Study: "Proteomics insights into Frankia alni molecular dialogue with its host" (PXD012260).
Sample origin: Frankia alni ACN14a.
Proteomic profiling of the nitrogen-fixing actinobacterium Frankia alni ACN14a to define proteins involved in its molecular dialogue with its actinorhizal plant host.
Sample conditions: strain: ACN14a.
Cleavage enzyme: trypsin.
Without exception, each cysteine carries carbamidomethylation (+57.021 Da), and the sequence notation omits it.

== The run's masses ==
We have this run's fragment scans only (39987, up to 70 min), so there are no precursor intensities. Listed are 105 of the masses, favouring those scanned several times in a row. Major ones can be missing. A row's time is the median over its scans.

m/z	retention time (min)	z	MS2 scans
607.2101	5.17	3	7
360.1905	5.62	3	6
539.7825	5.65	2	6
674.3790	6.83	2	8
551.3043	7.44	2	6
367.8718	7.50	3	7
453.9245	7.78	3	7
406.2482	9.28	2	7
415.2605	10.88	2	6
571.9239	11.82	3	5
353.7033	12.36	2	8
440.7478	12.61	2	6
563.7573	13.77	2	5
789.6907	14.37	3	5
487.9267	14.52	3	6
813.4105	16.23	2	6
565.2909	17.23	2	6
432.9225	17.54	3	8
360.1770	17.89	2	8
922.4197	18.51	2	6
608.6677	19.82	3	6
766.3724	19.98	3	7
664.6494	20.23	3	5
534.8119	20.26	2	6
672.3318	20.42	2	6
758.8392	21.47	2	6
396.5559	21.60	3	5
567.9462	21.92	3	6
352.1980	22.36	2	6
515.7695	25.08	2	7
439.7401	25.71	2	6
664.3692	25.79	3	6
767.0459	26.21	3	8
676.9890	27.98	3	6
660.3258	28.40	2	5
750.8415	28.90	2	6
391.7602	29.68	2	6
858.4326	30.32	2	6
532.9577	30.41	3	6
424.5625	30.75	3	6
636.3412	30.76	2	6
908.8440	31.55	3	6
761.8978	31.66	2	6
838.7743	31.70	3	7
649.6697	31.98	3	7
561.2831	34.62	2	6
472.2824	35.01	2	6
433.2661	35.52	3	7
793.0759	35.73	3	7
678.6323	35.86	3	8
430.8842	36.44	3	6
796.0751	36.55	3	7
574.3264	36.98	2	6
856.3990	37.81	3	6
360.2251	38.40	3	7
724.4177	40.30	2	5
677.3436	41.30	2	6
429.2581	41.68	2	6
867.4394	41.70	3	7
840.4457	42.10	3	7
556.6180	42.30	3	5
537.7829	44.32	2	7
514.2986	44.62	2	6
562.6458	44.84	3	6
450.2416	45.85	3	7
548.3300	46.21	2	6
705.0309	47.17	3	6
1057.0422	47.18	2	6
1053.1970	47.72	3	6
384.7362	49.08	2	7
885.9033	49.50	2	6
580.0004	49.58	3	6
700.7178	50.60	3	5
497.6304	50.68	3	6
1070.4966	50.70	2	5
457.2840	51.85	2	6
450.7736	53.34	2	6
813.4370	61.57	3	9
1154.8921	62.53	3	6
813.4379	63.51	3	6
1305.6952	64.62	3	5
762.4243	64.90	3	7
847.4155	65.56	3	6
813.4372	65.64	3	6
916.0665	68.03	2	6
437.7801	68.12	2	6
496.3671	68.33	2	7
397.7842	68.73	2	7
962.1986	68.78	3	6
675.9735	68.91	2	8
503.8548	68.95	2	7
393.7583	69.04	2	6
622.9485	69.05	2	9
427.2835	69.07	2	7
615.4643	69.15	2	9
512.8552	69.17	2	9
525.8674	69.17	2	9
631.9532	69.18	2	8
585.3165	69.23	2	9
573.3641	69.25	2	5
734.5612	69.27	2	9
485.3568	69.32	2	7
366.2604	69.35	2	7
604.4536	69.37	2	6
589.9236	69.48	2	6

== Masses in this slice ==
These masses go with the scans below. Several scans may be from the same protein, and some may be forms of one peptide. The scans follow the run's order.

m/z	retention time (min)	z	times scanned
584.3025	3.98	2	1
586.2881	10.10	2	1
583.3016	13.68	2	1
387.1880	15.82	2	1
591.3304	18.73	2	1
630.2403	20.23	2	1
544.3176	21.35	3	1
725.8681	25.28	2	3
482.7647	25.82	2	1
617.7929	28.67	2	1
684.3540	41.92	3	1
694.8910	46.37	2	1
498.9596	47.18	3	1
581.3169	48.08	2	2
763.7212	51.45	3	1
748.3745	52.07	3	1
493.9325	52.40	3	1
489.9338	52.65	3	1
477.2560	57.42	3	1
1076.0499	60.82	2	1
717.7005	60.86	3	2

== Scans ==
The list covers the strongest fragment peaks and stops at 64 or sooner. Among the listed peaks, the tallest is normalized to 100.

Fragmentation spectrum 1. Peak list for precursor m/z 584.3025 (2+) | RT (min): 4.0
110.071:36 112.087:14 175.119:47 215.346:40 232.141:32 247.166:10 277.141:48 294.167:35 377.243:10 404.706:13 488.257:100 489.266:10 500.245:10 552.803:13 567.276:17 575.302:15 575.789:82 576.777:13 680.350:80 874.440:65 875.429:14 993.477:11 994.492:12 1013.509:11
Explained peaks:
175.119 y1 +R
488.257 y4 +QAN
874.440 y8
294.167 b2 +HR
680.350 b6
404.706 b7^2 +Q
993.477 b9 +AN
1013.509 y9-NH3
277.141 b2-NH3
575.302 precursor-H2O^2
575.789 precursor-NH3^2
110.071 immonium H
112.087 immonium R-NH3
Top candidate: HRISADQANR (prob. 90%)

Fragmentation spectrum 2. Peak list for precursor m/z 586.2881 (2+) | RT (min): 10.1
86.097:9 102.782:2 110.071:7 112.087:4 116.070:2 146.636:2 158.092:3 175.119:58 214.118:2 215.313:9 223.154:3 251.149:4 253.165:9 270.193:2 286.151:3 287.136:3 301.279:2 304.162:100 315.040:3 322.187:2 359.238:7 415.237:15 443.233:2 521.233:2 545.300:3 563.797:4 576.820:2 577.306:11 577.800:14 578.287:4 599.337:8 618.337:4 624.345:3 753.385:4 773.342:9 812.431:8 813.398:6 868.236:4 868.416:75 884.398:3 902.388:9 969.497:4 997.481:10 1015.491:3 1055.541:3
Explained peaks:
175.119 y1 +R
304.162 y2 +E
773.342 y7
902.388 y8 +E
270.193 b2 +LR
624.345 b6
753.385 b7 +E
868.416 b8 +D
158.092 y1-NH3
286.151 y2-H2O
287.136 y2-NH3
521.233 y9-NH3^2
253.165 b2-NH3
86.097 immonium L/I
112.087 immonium R-NH3
Top candidate: LREGPAEDER (prob. 99%)

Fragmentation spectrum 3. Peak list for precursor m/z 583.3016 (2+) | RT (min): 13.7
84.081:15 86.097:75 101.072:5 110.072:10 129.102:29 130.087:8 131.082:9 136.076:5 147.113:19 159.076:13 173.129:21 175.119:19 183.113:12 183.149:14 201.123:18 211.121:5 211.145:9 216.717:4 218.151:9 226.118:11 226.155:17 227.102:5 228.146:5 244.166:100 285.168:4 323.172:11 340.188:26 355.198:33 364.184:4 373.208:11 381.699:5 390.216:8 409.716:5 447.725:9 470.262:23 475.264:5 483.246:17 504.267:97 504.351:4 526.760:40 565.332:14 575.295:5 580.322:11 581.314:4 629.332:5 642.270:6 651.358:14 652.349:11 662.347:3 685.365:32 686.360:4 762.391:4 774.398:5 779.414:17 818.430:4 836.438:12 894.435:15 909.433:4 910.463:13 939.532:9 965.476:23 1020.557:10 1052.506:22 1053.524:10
Explained peaks:
147.113 y1 +K
580.322 y4 +NRY
651.358 y5 +A
779.414 y6 +Q
390.216 y6^2
894.435 y7 +D
447.725 y7^2
965.476 y8 +A
483.246 y8^2
1052.506 y9 +S
526.760 y9^2
201.123 b2 +IS
129.102 y1-H2O
130.087 y1-NH3
762.391 y6-NH3
381.699 y6-NH3^2
183.113 b2-H2O
173.129 a2
244.166 a3
131.082 int(SA-CO)
159.076 int(SA)
84.081 immonium K-NH3
86.097 immonium L/I
101.072 immonium Q
136.076 immonium Y
Top candidate: ISADQANRYK (prob. 99%)
Apparently also in the isolation window: ARPAAAGGPSLAK (2+, m/z 583.84): y2 218.151, b2 228.146, b8 652.349, b10 836.438, y11 939.532, b12 1020.557

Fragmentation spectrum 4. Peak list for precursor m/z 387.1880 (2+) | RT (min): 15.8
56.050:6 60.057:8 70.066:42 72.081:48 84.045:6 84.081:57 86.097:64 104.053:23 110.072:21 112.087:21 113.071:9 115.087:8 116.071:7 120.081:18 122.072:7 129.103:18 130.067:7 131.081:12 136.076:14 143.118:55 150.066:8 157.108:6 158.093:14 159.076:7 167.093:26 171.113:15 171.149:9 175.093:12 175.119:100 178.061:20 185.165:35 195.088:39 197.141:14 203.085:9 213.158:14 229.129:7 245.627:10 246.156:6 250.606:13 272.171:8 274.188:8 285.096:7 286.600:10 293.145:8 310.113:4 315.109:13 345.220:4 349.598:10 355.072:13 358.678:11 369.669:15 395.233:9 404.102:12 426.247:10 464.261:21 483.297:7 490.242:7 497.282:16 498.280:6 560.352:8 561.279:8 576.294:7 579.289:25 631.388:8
Explained peaks:
175.119 y1 +R
246.156 y2 +A
464.261 y4 +AF
579.289 y5 +D
358.678 y6^2 +H
195.088 b2 +GH
310.113 b3 +D
157.108 y1-H2O
158.093 y1-NH3
229.129 y2-NH3
561.279 y5-H2O
167.093 a2
110.072 immonium H
112.087 immonium R-NH3
120.081 immonium F
Top candidate: GHDAFAR (prob. 98%)

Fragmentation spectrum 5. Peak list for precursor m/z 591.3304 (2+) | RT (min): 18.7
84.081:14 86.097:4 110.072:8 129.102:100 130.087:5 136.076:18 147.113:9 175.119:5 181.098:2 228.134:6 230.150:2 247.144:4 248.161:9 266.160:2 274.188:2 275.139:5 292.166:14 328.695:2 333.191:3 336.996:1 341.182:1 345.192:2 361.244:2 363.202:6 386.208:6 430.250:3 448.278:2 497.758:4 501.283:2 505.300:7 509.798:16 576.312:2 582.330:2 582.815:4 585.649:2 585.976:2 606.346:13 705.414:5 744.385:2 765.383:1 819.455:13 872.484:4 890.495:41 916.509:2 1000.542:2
Explained peaks:
147.113 y1 +K
248.161 y2 +T
361.244 y3 +L
448.278 y4 +S
505.300 y5 +G
606.346 y6 +T
705.414 y7 +V
819.455 y8 +N
890.495 y9 +A
509.798 y10^2 +K
292.166 b2 +YK
363.202 b3 +A
576.312 b5 +NV
129.102 y1-H2O
130.087 y1-NH3
230.150 y2-H2O
872.484 y9-H2O
501.283 y10-NH3^2
275.139 b2-NH3
345.192 b3-H2O
582.330 precursor-H2O^2
582.815 precursor-NH3^2
84.081 immonium K-NH3
86.097 immonium L/I
136.076 immonium Y
Top candidate: YKANVTGSLTK (prob. 99%)

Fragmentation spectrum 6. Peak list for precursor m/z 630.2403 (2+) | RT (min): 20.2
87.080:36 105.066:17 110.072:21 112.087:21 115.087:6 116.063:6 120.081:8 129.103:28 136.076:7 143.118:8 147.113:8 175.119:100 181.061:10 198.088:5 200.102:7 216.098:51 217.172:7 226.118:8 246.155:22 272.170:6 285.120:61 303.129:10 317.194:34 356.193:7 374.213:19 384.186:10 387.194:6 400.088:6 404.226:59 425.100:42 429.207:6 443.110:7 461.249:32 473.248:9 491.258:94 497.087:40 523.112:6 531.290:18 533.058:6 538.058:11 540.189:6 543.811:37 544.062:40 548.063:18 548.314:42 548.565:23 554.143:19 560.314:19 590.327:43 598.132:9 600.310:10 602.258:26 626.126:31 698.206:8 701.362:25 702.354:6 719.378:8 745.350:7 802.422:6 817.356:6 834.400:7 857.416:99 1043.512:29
Explained peaks: no ion series assigned
Top candidate: none found

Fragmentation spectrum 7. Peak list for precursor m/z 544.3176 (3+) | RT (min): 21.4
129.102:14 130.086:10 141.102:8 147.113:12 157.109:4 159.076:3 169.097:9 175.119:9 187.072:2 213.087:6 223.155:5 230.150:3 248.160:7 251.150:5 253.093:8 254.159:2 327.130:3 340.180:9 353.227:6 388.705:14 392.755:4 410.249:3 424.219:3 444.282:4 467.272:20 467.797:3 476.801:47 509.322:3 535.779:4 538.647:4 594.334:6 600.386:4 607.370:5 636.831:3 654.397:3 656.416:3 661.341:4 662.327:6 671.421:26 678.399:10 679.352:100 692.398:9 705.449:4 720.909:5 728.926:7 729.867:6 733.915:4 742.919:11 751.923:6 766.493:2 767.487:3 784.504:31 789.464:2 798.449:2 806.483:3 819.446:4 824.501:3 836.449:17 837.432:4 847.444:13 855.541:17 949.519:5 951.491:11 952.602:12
Explained peaks:
147.113 y1 +K
248.160 y2 +T
444.282 y4 +PV
600.386 y5 +R
671.421 y6 +A
784.504 y7 +L
392.755 y7^2
855.541 y8 +A
952.602 y9 +P
476.801 y9^2
254.159 b2 +RP
353.227 b3 +V
410.249 b4 +G
467.272 b5 +G
679.352 b7 +PD
340.180 b7^2
388.705 b8^2 +P
847.444 b9 +A
594.334 b12^2 +LAR
692.398 b14^2 +PV
742.919 b15^2 +T
129.102 y1-H2O
130.086 y1-NH3
230.150 y2-H2O
654.397 y6-NH3
766.493 y7-H2O
467.797 y9-H2O^2
661.341 b7-H2O
662.327 b7-NH3
733.915 b15-H2O^2
819.446 a9
538.647 precursor-NH3^3
141.102 int(PA-CO)
169.097 int(PA)
213.087 int(PD)
327.130 int(GGPD)
509.322 int(PALAR)
Top candidate: RPVGGPDPALARPVTK (prob. 99%)

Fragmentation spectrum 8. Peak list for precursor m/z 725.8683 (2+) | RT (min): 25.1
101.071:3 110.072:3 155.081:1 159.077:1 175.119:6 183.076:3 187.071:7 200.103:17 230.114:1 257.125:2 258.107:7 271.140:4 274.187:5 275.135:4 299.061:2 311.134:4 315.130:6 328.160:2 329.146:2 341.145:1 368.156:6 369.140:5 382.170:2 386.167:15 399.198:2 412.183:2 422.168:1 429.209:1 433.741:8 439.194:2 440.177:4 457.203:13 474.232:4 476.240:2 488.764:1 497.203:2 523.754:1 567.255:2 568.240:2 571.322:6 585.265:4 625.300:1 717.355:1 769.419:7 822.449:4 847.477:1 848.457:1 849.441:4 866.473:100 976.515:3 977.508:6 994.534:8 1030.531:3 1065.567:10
Explained peaks:
175.119 y1 +R
274.187 y2 +V
571.322 y5 +PAE
769.419 y7 +PT
866.473 y8 +P
433.741 y8^2
994.534 y9 +Q
1065.567 y10 +A
187.071 b2 +AD
258.107 b3 +A
386.167 b4 +Q
457.203 b5 +A
585.265 b6 +Q
848.457 y8-H2O
849.441 y8-NH3
976.515 y9-H2O
977.508 y9-NH3
488.764 y9-H2O^2
368.156 b4-H2O
369.140 b4-NH3
439.194 b5-H2O
440.177 b5-NH3
567.255 b6-H2O
568.240 b6-NH3
159.077 a2
230.114 a3
429.209 a5
717.355 precursor-NH3^2
200.103 int(AQ)
271.140 int(AQA)
315.130 int(DAQ)
328.160 int(QAQ)
399.198 int(AQAQ)
101.071 immonium Q
Top candidate: ADAQAQPPTPAEVR (prob. 99%)

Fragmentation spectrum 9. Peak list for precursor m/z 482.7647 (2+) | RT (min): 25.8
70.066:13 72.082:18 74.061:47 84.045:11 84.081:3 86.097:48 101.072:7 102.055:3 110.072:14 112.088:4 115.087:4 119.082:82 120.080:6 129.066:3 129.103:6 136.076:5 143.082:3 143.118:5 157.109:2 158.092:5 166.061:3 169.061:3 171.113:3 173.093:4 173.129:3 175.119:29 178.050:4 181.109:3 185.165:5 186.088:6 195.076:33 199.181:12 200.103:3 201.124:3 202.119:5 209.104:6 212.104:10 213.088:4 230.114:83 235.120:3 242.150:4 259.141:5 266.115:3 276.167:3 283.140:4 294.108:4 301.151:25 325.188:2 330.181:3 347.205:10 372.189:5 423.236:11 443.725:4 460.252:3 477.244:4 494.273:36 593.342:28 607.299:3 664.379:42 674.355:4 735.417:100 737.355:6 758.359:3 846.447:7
Explained peaks:
175.119 y1 +R
276.167 y2 +T
347.205 y3 +A
494.273 y4 +F
593.342 y5 +V
664.379 y6 +A
735.417 y7 +A
230.114 b2 +TQ
301.151 b3 +A
372.189 b4 +A
157.109 y1-H2O
158.092 y1-NH3
259.141 y2-NH3
330.181 y3-NH3
477.244 y4-NH3
846.447 y8-NH3
423.236 y8-H2O^2
212.104 b2-H2O
213.088 b2-NH3
283.140 b3-H2O
74.061 a1
202.119 a2
115.087 int(AA-CO)
143.082 int(AA)
143.118 int(AV-CO)
171.113 int(AV)
173.093 int(AT)
200.103 int(QA)
242.150 int(AAV)
72.082 immonium V
84.045 immonium Q-NH3
101.072 immonium Q
112.088 immonium R-NH3
120.080 immonium F
Top candidate: TQAAVFATR (prob. 99%)

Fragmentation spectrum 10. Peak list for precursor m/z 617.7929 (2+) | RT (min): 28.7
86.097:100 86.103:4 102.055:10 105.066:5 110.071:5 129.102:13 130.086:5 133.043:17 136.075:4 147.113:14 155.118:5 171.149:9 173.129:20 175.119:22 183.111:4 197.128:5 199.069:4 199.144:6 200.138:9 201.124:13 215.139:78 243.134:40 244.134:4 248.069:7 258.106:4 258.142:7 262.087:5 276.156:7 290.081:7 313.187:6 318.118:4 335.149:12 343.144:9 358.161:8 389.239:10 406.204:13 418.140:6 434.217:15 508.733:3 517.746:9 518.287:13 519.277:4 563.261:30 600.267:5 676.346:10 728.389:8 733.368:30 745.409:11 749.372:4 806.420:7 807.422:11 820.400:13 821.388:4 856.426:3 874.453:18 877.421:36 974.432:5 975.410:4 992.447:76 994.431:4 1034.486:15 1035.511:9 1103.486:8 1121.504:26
Explained peaks:
175.119 y1 +R
335.149 y2 +C
434.217 y3 +V
563.261 y4 +E
676.346 y5 +I
733.368 y6 +G
820.400 y7 +S
877.421 y8 +G
992.447 y9 +D
243.134 b2 +LE
358.161 b3 +D
974.432 y9-H2O
1103.486 y10-H2O
215.139 a2
86.097 immonium L/I
102.055 immonium E
133.043 immonium C(cam)
Top candidate: LEDGSGIEVCR (prob. 99%)

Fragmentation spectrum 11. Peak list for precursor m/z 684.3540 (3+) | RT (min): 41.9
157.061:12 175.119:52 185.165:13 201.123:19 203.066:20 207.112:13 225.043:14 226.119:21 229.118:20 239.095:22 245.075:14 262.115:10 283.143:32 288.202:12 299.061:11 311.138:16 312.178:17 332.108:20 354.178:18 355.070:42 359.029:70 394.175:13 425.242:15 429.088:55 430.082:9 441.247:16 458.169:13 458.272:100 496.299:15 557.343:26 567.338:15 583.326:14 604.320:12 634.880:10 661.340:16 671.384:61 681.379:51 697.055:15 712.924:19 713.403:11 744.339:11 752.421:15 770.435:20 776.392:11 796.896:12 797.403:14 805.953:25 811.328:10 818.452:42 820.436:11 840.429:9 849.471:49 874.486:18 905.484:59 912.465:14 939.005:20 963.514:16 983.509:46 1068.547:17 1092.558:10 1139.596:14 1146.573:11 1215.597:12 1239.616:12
Explained peaks:
175.119 y1 +R
458.272 y4 +PSV
557.343 y5 +V
671.384 y6 +N
818.452 y7 +F
905.484 y8 +S
1068.547 y9 +Y
1139.596 y10 +A
604.320 b6
661.340 b7 +G
912.465 b10 +PPG
983.509 b11 +A
1146.573 b12 +Y
797.403 b16^2
441.247 y4-NH3
1215.597 b13-H2O
226.119 int(AGP)
283.143 int(GQP)
Top candidate: LGQPHAGPPGAYSFNVPSVR (prob. 99%)
Apparently also in the isolation window: YFM[Oxidation]PQQFENPANAAIHR (3+, m/z 683.99): b2 311.138, y2 312.178, y4 496.299, y5 567.338, y6 681.379, y7 752.421, y8 849.471, y9 963.514, y10 1092.558, y11 1239.616

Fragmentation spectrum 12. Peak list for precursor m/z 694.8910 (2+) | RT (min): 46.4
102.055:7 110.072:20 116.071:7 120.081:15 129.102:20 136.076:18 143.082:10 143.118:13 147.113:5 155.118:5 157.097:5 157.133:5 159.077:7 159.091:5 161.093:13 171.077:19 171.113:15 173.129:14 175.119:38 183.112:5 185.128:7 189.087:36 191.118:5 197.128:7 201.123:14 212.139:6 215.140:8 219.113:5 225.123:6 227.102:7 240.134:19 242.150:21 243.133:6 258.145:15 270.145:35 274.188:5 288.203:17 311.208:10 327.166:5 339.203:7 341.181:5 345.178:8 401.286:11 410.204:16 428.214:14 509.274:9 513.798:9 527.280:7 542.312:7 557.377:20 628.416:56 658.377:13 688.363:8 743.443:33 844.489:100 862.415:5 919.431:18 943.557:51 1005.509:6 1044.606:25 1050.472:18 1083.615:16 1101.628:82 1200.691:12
Explained peaks:
175.119 y1 +R
288.203 y2 +L
401.286 y3 +L
557.377 y5 +GV
628.416 y6 +A
743.443 y7 +D
844.489 y8 +T
943.557 y9 +V
1044.606 y10 +T
1101.628 y11 +G
1200.691 y12 +V
189.087 b2 +ST
345.178 b4 +VG
513.798 y10-H2O^2
1083.615 y11-H2O
542.312 y11-H2O^2
171.077 b2-H2O
270.145 b3-H2O
327.166 b4-H2O
428.214 b5-H2O
527.280 b6-H2O
161.093 a2
129.102 int(VG-CO)
157.097 int(VG)
159.077 int(GT)
173.129 int(TV-CO)
183.112 int(TV-H2O)
201.123 int(TV)
240.134 int(TVG-H2O)
258.145 int(TVG)
Top candidate: STVGTVTDAGVLLR (prob. 99%)
Apparently also in the isolation window: AVAVMGGCELDLR (2+, m/z 695.85): b2 171.113, b3 242.150, y7 862.415, y8 919.431, y9 1050.472

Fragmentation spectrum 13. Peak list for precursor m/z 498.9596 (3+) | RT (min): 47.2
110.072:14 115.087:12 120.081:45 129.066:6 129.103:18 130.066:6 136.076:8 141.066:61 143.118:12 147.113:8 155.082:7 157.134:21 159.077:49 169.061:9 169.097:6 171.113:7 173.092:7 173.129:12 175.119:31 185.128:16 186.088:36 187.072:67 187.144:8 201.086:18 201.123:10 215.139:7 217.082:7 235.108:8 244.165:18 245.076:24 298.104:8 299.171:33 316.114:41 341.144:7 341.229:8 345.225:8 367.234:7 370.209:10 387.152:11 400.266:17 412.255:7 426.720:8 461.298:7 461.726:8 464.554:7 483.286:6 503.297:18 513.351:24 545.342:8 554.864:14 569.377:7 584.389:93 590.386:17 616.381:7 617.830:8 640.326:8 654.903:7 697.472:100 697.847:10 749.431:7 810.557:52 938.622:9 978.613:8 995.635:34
Explained peaks:
147.113 y1 +K
244.165 y2 +P
400.266 y3 +R
513.351 y4 +L
584.389 y5 +A
697.472 y6 +I
810.557 y7 +I
938.622 y8 +Q
995.635 y9 +G
554.864 y10^2 +L
590.386 y11^2 +A
654.903 y12^2 +E
187.072 b2 +AD
316.114 b3 +E
387.152 b4 +A
129.103 y1-H2O
461.298 y8-NH3^2
978.613 y9-NH3
169.061 b2-H2O
298.104 b3-H2O
159.077 a2
143.118 int(LG-CO)
157.134 int(AL-CO)
171.113 int(LG)
173.092 int(EA-CO)
185.128 int(AL)
186.088 int(GQ)
201.086 int(EA)
217.082 int(DE-CO)
245.076 int(DE)
299.171 int(LGQ)
341.229 int(ALR)
370.209 int(ALGQ)
412.255 int(LGQI)
Top candidate: ADEALGQIIALRPK (prob. 99%)

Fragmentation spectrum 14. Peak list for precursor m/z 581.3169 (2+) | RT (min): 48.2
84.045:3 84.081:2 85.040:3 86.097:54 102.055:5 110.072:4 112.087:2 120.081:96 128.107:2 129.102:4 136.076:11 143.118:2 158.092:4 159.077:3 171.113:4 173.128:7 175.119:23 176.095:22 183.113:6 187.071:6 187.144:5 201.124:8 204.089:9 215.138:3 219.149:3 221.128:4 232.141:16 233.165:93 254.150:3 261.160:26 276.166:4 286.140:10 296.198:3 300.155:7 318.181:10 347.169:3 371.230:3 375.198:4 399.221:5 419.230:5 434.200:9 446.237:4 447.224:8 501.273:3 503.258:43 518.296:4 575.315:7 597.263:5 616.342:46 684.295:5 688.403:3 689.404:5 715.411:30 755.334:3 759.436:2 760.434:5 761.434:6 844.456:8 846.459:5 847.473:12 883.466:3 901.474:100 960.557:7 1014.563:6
Explained peaks:
175.119 y1 +R
375.198 y3 +AE
446.237 y4 +A
503.258 y5 +G
616.342 y6 +L
715.411 y7 +V
844.456 y8 +E
901.474 y9 +G
1014.563 y10 +L
261.160 b2 +FL
318.181 b3 +G
447.224 b4 +E
158.092 y1-NH3
883.466 y9-H2O
233.165 a2
419.230 a4
143.118 int(LG-CO)
159.077 int(GE-CO)
171.113 int(LG)
187.071 int(GE)
286.140 int(GEV)
300.155 int(LGE)
84.045 immonium E-H2O
86.097 immonium L/I
102.055 immonium E
112.087 immonium R-NH3
120.081 immonium F
Top candidate: FLGEVLGAAER (prob. 99%)
Apparently also in the isolation window: VTLSALGIETR (2+, m/z 580.34): b2 201.124, y2 276.166, y4 518.296, y5 575.315, y6 688.403, y7 759.436

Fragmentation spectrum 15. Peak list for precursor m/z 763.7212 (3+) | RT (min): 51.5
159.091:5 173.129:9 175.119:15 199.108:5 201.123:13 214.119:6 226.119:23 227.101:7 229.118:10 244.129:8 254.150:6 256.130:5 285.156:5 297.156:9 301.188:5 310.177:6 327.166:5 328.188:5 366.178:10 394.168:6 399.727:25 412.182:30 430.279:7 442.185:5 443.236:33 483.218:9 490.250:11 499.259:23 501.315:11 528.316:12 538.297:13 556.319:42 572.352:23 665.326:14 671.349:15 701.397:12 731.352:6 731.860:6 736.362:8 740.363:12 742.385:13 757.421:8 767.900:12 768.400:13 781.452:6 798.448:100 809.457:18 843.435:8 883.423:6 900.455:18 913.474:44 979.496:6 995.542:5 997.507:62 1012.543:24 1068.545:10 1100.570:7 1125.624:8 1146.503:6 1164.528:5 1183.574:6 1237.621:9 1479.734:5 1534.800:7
Explained peaks:
175.119 y1 +R
430.279 y4 +AAL
501.315 y5 +A
572.352 y6 +A
701.397 y7 +E
798.448 y8 +P
399.727 y8^2
913.474 y9 +D
1012.543 y10 +V
1125.624 y11 +I
244.129 b3 +GSV
1164.528 b12
226.119 b3-H2O
1146.503 b12-H2O
214.119 int(AAA)
256.130 int(TGP)
285.156 int(AAAA)
328.188 int(IVD)
Top candidate: GSVYTTGPDGTQIVDPEAAAALR (prob. 90%)

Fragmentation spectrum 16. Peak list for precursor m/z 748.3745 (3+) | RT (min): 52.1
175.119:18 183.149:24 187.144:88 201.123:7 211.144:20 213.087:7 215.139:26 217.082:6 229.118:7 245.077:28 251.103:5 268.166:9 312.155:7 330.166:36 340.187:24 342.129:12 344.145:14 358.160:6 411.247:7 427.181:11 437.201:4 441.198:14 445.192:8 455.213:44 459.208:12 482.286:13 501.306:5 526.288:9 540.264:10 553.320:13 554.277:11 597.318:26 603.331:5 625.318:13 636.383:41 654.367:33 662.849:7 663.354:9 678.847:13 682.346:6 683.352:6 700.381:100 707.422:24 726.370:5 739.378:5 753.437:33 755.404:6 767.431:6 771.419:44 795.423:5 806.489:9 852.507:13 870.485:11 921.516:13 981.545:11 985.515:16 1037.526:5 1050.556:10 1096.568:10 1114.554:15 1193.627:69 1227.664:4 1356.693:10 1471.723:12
Explained peaks:
175.119 y1 +R
411.247 y3 +HV
482.286 y4 +A
553.320 y5 +A
654.367 y6 +T
753.437 y7 +V
852.507 y8 +V
981.545 y9 +E
1096.568 y10 +D
1193.627 y11 +P
597.318 y11^2
1356.693 y12 +Y
678.847 y12^2
1471.723 y13 +D
215.139 b2 +TI
330.166 b3 +D
459.208 b4 +E
312.155 b3-H2O
441.198 b4-H2O
540.264 b5-H2O
187.144 a2
201.123 int(VT)
213.087 int(PD)
217.082 int(DE-CO)
229.118 int(ID)
245.077 int(DE)
342.129 int(PDE)
344.145 int(DEV)
358.160 int(IDE)
445.192 int(DEVT)
Top candidate: TIDEVTLDYPDEVVTAAHVR (prob. 99%)

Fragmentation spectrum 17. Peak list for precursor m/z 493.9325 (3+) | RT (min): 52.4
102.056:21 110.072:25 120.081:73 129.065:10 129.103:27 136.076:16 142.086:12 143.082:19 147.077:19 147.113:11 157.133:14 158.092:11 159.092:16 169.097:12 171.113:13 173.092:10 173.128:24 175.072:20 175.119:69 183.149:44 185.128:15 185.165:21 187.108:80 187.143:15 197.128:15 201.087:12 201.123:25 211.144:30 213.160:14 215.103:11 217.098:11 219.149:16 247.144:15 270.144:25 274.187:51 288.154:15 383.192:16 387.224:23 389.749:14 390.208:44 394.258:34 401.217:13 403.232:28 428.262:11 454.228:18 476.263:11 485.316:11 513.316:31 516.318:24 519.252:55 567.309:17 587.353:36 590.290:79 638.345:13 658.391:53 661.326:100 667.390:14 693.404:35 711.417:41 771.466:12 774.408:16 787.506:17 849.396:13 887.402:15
Explained peaks:
175.119 y1 +R
390.208 y3 +SQ
519.252 y4 +E
590.290 y5 +A
661.326 y6 +A
774.408 y7 +I
175.072 b2 +SS
288.154 b3 +L
387.224 b4 +V
158.092 y1-NH3
270.144 b3-H2O
147.077 a2
102.056 immonium E
120.081 immonium F
Top candidate: SSLVFATIAAESQR (prob. 99%)

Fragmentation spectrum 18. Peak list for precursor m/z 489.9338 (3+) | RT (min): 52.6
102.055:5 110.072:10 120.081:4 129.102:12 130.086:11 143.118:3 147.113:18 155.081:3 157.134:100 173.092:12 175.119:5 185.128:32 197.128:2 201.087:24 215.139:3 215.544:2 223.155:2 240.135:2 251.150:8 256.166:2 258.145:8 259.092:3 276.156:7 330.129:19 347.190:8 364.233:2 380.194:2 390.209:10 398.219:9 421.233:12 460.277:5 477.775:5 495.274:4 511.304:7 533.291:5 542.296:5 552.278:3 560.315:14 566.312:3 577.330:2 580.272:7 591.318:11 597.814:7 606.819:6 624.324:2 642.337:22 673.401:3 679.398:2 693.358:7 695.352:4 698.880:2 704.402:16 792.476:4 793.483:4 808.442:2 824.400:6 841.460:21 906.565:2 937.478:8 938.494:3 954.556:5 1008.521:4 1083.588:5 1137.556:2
Explained peaks:
147.113 y1 +K
276.156 y2 +E
347.190 y3 +A
460.277 y4 +L
591.318 y5 +M
704.402 y6 +L
841.460 y7 +H
421.233 y7^2
477.775 y8^2 +I
1083.588 y9 +E
542.296 y9^2
606.819 y10^2 +E
642.337 y11^2 +A
698.880 y12^2 +L
185.128 b2 +AL
256.166 b3 +A
1008.521 b9
129.102 y1-H2O
130.086 y1-NH3
258.145 y2-H2O
533.291 y9-H2O^2
597.814 y10-H2O^2
157.134 a2
173.092 int(AE-CO)
201.087 int(AE)
223.155 int(IH-CO)
251.150 int(IH)
259.092 int(EE)
330.129 int(AEE)
364.233 int(IHL)
380.194 int(EIH)
495.274 int(IHLM)
102.055 immonium E
110.072 immonium H
Top candidate: ALAEEIHLMLAEK (prob. 99%)
Apparently also in the isolation window: FIHIPIALAVSQR (3+, m/z 488.96): y1 175.119, y3 390.209, b3 398.219, b4 511.304, y5 560.315, y6 673.401, b7 792.476

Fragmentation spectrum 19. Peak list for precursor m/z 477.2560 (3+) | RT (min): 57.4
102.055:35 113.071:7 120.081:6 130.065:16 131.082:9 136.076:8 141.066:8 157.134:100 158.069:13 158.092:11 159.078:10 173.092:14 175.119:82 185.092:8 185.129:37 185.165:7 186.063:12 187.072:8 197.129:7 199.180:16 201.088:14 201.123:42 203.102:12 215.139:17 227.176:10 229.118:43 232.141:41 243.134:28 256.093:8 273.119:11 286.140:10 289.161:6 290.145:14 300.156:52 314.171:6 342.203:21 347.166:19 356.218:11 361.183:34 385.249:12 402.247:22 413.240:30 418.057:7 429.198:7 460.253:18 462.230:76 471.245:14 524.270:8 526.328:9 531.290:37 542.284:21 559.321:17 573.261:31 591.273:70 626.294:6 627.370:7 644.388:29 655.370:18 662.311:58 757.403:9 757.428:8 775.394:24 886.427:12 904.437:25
Explained peaks:
175.119 y1 +R
290.145 y2 +D
361.183 y3 +A
462.230 y4 +T
591.273 y5 +E
662.311 y6 +A
775.394 y7 +L
904.437 y8 +E
185.129 b2 +AL
300.156 b3 +D
413.240 b4 +L
526.328 b5 +I
655.370 b6 +E
158.092 y1-NH3
273.119 y2-NH3
573.261 y5-H2O
886.427 y8-H2O
157.134 a2
627.370 a6
159.078 int(AD-CO)
173.092 int(TA)
187.072 int(AD)
199.180 int(LI-CO)
201.088 int(AE)
201.123 int(LD-CO)
215.139 int(IE-CO)
227.176 int(LI)
229.118 int(LD)
243.134 int(IE)
314.171 int(ELA)
342.203 int(LDL)
356.218 int(LIE)
471.245 int(DLIE)
102.055 immonium E
Top candidate: ALDLIELAETADR (prob. 99%)

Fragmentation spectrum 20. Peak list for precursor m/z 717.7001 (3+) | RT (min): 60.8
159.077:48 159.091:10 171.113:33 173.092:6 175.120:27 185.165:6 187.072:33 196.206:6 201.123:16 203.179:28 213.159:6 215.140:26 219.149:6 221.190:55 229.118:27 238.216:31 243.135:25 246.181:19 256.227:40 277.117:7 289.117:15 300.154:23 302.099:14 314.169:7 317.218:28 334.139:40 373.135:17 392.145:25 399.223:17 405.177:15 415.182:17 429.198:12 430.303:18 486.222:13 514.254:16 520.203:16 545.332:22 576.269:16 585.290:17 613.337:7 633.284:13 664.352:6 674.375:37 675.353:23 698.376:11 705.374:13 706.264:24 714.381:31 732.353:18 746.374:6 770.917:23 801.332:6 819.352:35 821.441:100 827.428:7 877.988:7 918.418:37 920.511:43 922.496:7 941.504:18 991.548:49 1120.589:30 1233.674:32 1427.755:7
Explained peaks:
246.181 y2 +VK
317.218 y3 +A
430.303 y4 +L
545.332 y5 +D
674.375 y6 +E
821.441 y7 +F
920.511 y8 +V
991.548 y9 +A
1120.589 y10 +E
1233.674 y11 +I
187.072 b2 +DA
334.139 b3 +F
405.177 b4 +A
520.203 b5 +D
706.264 b7 +AD
819.352 b8 +L
918.418 b9 +V
159.077 a2
185.165 int(LV-CO)
201.123 int(DL-CO)
213.159 int(LV)
215.140 int(IE-CO)
229.118 int(DL)
243.135 int(IE)
277.117 int(FE)
300.154 int(ADL)
302.099 int(DAD)
314.169 int(IEA)
373.135 int(ADAD)
392.145 int(FED)
415.182 int(DADL)
429.198 int(EDLA)
Top candidate: DAFADADLVIEAVFEDLAVK (prob. 99%)
Apparently also in the isolation window: VAVETLITTGQVHVAGEVTTK (3+, m/z 718.40): b2 171.113, b4 399.223, y7 705.374, y9 941.504, y14 1427.755

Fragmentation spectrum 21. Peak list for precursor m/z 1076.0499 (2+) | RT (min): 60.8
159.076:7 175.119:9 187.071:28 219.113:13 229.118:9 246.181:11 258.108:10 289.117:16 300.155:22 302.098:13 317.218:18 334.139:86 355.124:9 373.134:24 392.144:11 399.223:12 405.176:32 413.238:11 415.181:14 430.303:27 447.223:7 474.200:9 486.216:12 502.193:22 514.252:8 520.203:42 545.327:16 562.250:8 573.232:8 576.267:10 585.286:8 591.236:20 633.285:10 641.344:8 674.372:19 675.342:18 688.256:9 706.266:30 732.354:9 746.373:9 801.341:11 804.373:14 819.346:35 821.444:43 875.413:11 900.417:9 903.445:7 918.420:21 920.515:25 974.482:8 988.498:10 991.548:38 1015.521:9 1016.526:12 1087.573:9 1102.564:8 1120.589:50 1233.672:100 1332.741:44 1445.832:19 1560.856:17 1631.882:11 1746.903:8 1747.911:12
The same neutral mass as scan 20, at another charge and at about the same time. Recurring here: that scan's y4, y5, y6, y7, y8, y9, y10 and y11.
Explained peaks:
246.181 y2 +VK
317.218 y3 +A
430.303 y4 +L
545.327 y5 +D
674.372 y6 +E
821.444 y7 +F
920.515 y8 +V
991.548 y9 +A
1120.589 y10 +E
1233.672 y11 +I
1332.741 y12 +V
1445.832 y13 +L
1560.856 y14 +D
1631.882 y15 +A
1746.903 y16 +D
187.071 b2 +DA
334.139 b3 +F
405.176 b4 +A
520.203 b5 +D
591.236 b6 +A
706.266 b7 +D
819.346 b8 +L
918.420 b9 +V
502.193 b5-H2O
573.232 b6-H2O
688.256 b7-H2O
801.341 b8-H2O
900.417 b9-H2O
159.076 a2
219.113 int(AF)
229.118 int(DL)
258.108 int(ADA)
300.155 int(ADL)
302.098 int(DAD)
373.134 int(ADAD)
392.144 int(FED)
399.223 int(ADLV)
413.238 int(VIEA)
415.181 int(DADL)
447.223 int(EAVF)
1747.911 y16 isotope
Top candidate: DAFADADLVIEAVFEDLAVK (prob. 99%)

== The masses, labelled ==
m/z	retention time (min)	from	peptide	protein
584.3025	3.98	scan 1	HRISADQANR	Fatty acid oxidation complex alpha-subunit (Q0RNZ0)
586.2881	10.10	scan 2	LREGPAEDER	Two-component system response regulator (Q0RNE9)
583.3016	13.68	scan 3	ISADQANRYK	Fatty acid oxidation complex alpha-subunit (Q0RNZ0)
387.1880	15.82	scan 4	GHDAFAR	Fatty acid oxidation complex alpha-subunit (Q0RNZ0)
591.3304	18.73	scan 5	YKANVTGSLTK	Fatty acid oxidation complex alpha-subunit (Q0RNZ0)
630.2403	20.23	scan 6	unknown	-
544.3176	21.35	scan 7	RPVGGPDPALARPVTK	Fatty acid oxidation complex alpha-subunit (Q0RNZ0)
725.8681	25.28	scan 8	ADAQAQPPTPAEVR	Fatty acid oxidation complex alpha-subunit (Q0RNZ0)
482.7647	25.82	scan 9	TQAAVFATR	Two-component system response regulator (Q0RNE9)
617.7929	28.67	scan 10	LEDGSGIEVCR	Two-component system response regulator (Q0RNE9)
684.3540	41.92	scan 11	LGQPHAGPPGAYSFNVPSVR	UvrABC system protein A (Q0RTZ7)
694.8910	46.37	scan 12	STVGTVTDAGVLLR	UvrABC system protein A (Q0RTZ7)
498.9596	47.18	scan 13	ADEALGQIIALRPK	Two-component system response regulator (Q0RNE9)
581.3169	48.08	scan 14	FLGEVLGAAER	Fatty acid oxidation complex alpha-subunit (Q0RNZ0)
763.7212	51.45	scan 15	GSVYTTGPDGTQIVDPEAAAALR	Fatty acid oxidation complex alpha-subunit (Q0RNZ0)
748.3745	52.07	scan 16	TIDEVTLDYPDEVVTAAHVR	Fatty acid oxidation complex alpha-subunit (Q0RNZ0)
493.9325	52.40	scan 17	SSLVFATIAAESQR	UvrABC system protein A (Q0RTZ7)
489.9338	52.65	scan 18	ALAEEIHLMLAEK	Fatty acid oxidation complex alpha-subunit (Q0RNZ0)
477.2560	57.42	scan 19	ALDLIELAETADR	Fatty acid oxidation complex alpha-subunit (Q0RNZ0)
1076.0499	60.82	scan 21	DAFADADLVIEAVFEDLAVK	Fatty acid oxidation complex alpha-subunit (Q0RNZ0)
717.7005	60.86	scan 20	DAFADADLVIEAVFEDLAVK	Fatty acid oxidation complex alpha-subunit (Q0RNZ0)

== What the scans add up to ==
- Scans 1, 3, 4, 5, 7, 8, 14, 15, 16, 18, 19, 20 and 21: 12 peptides of Fatty acid oxidation complex alpha-subunit (FRAAL2096, Q0RNZ0). These scans cover residues 2-21, 112-118, 281-293, 329-344, 397-437, 536-546, 608-644 and 650-662 of its 715 residues.
- Scans 2, 9, 10 and 13: 4 peptides of Two-component system response regulator (FRAAL2290, Q0RNE9). These scans cover residues 8-21, 29-39, 109-118 and 170-178 of its 181 residues.
- Scans 11, 12 and 17: 3 peptides of UvrABC system protein A (FRAAL0271, Q0RTZ7). These scans cover residues 61-74, 119-132 and 138-157 of its 809 residues.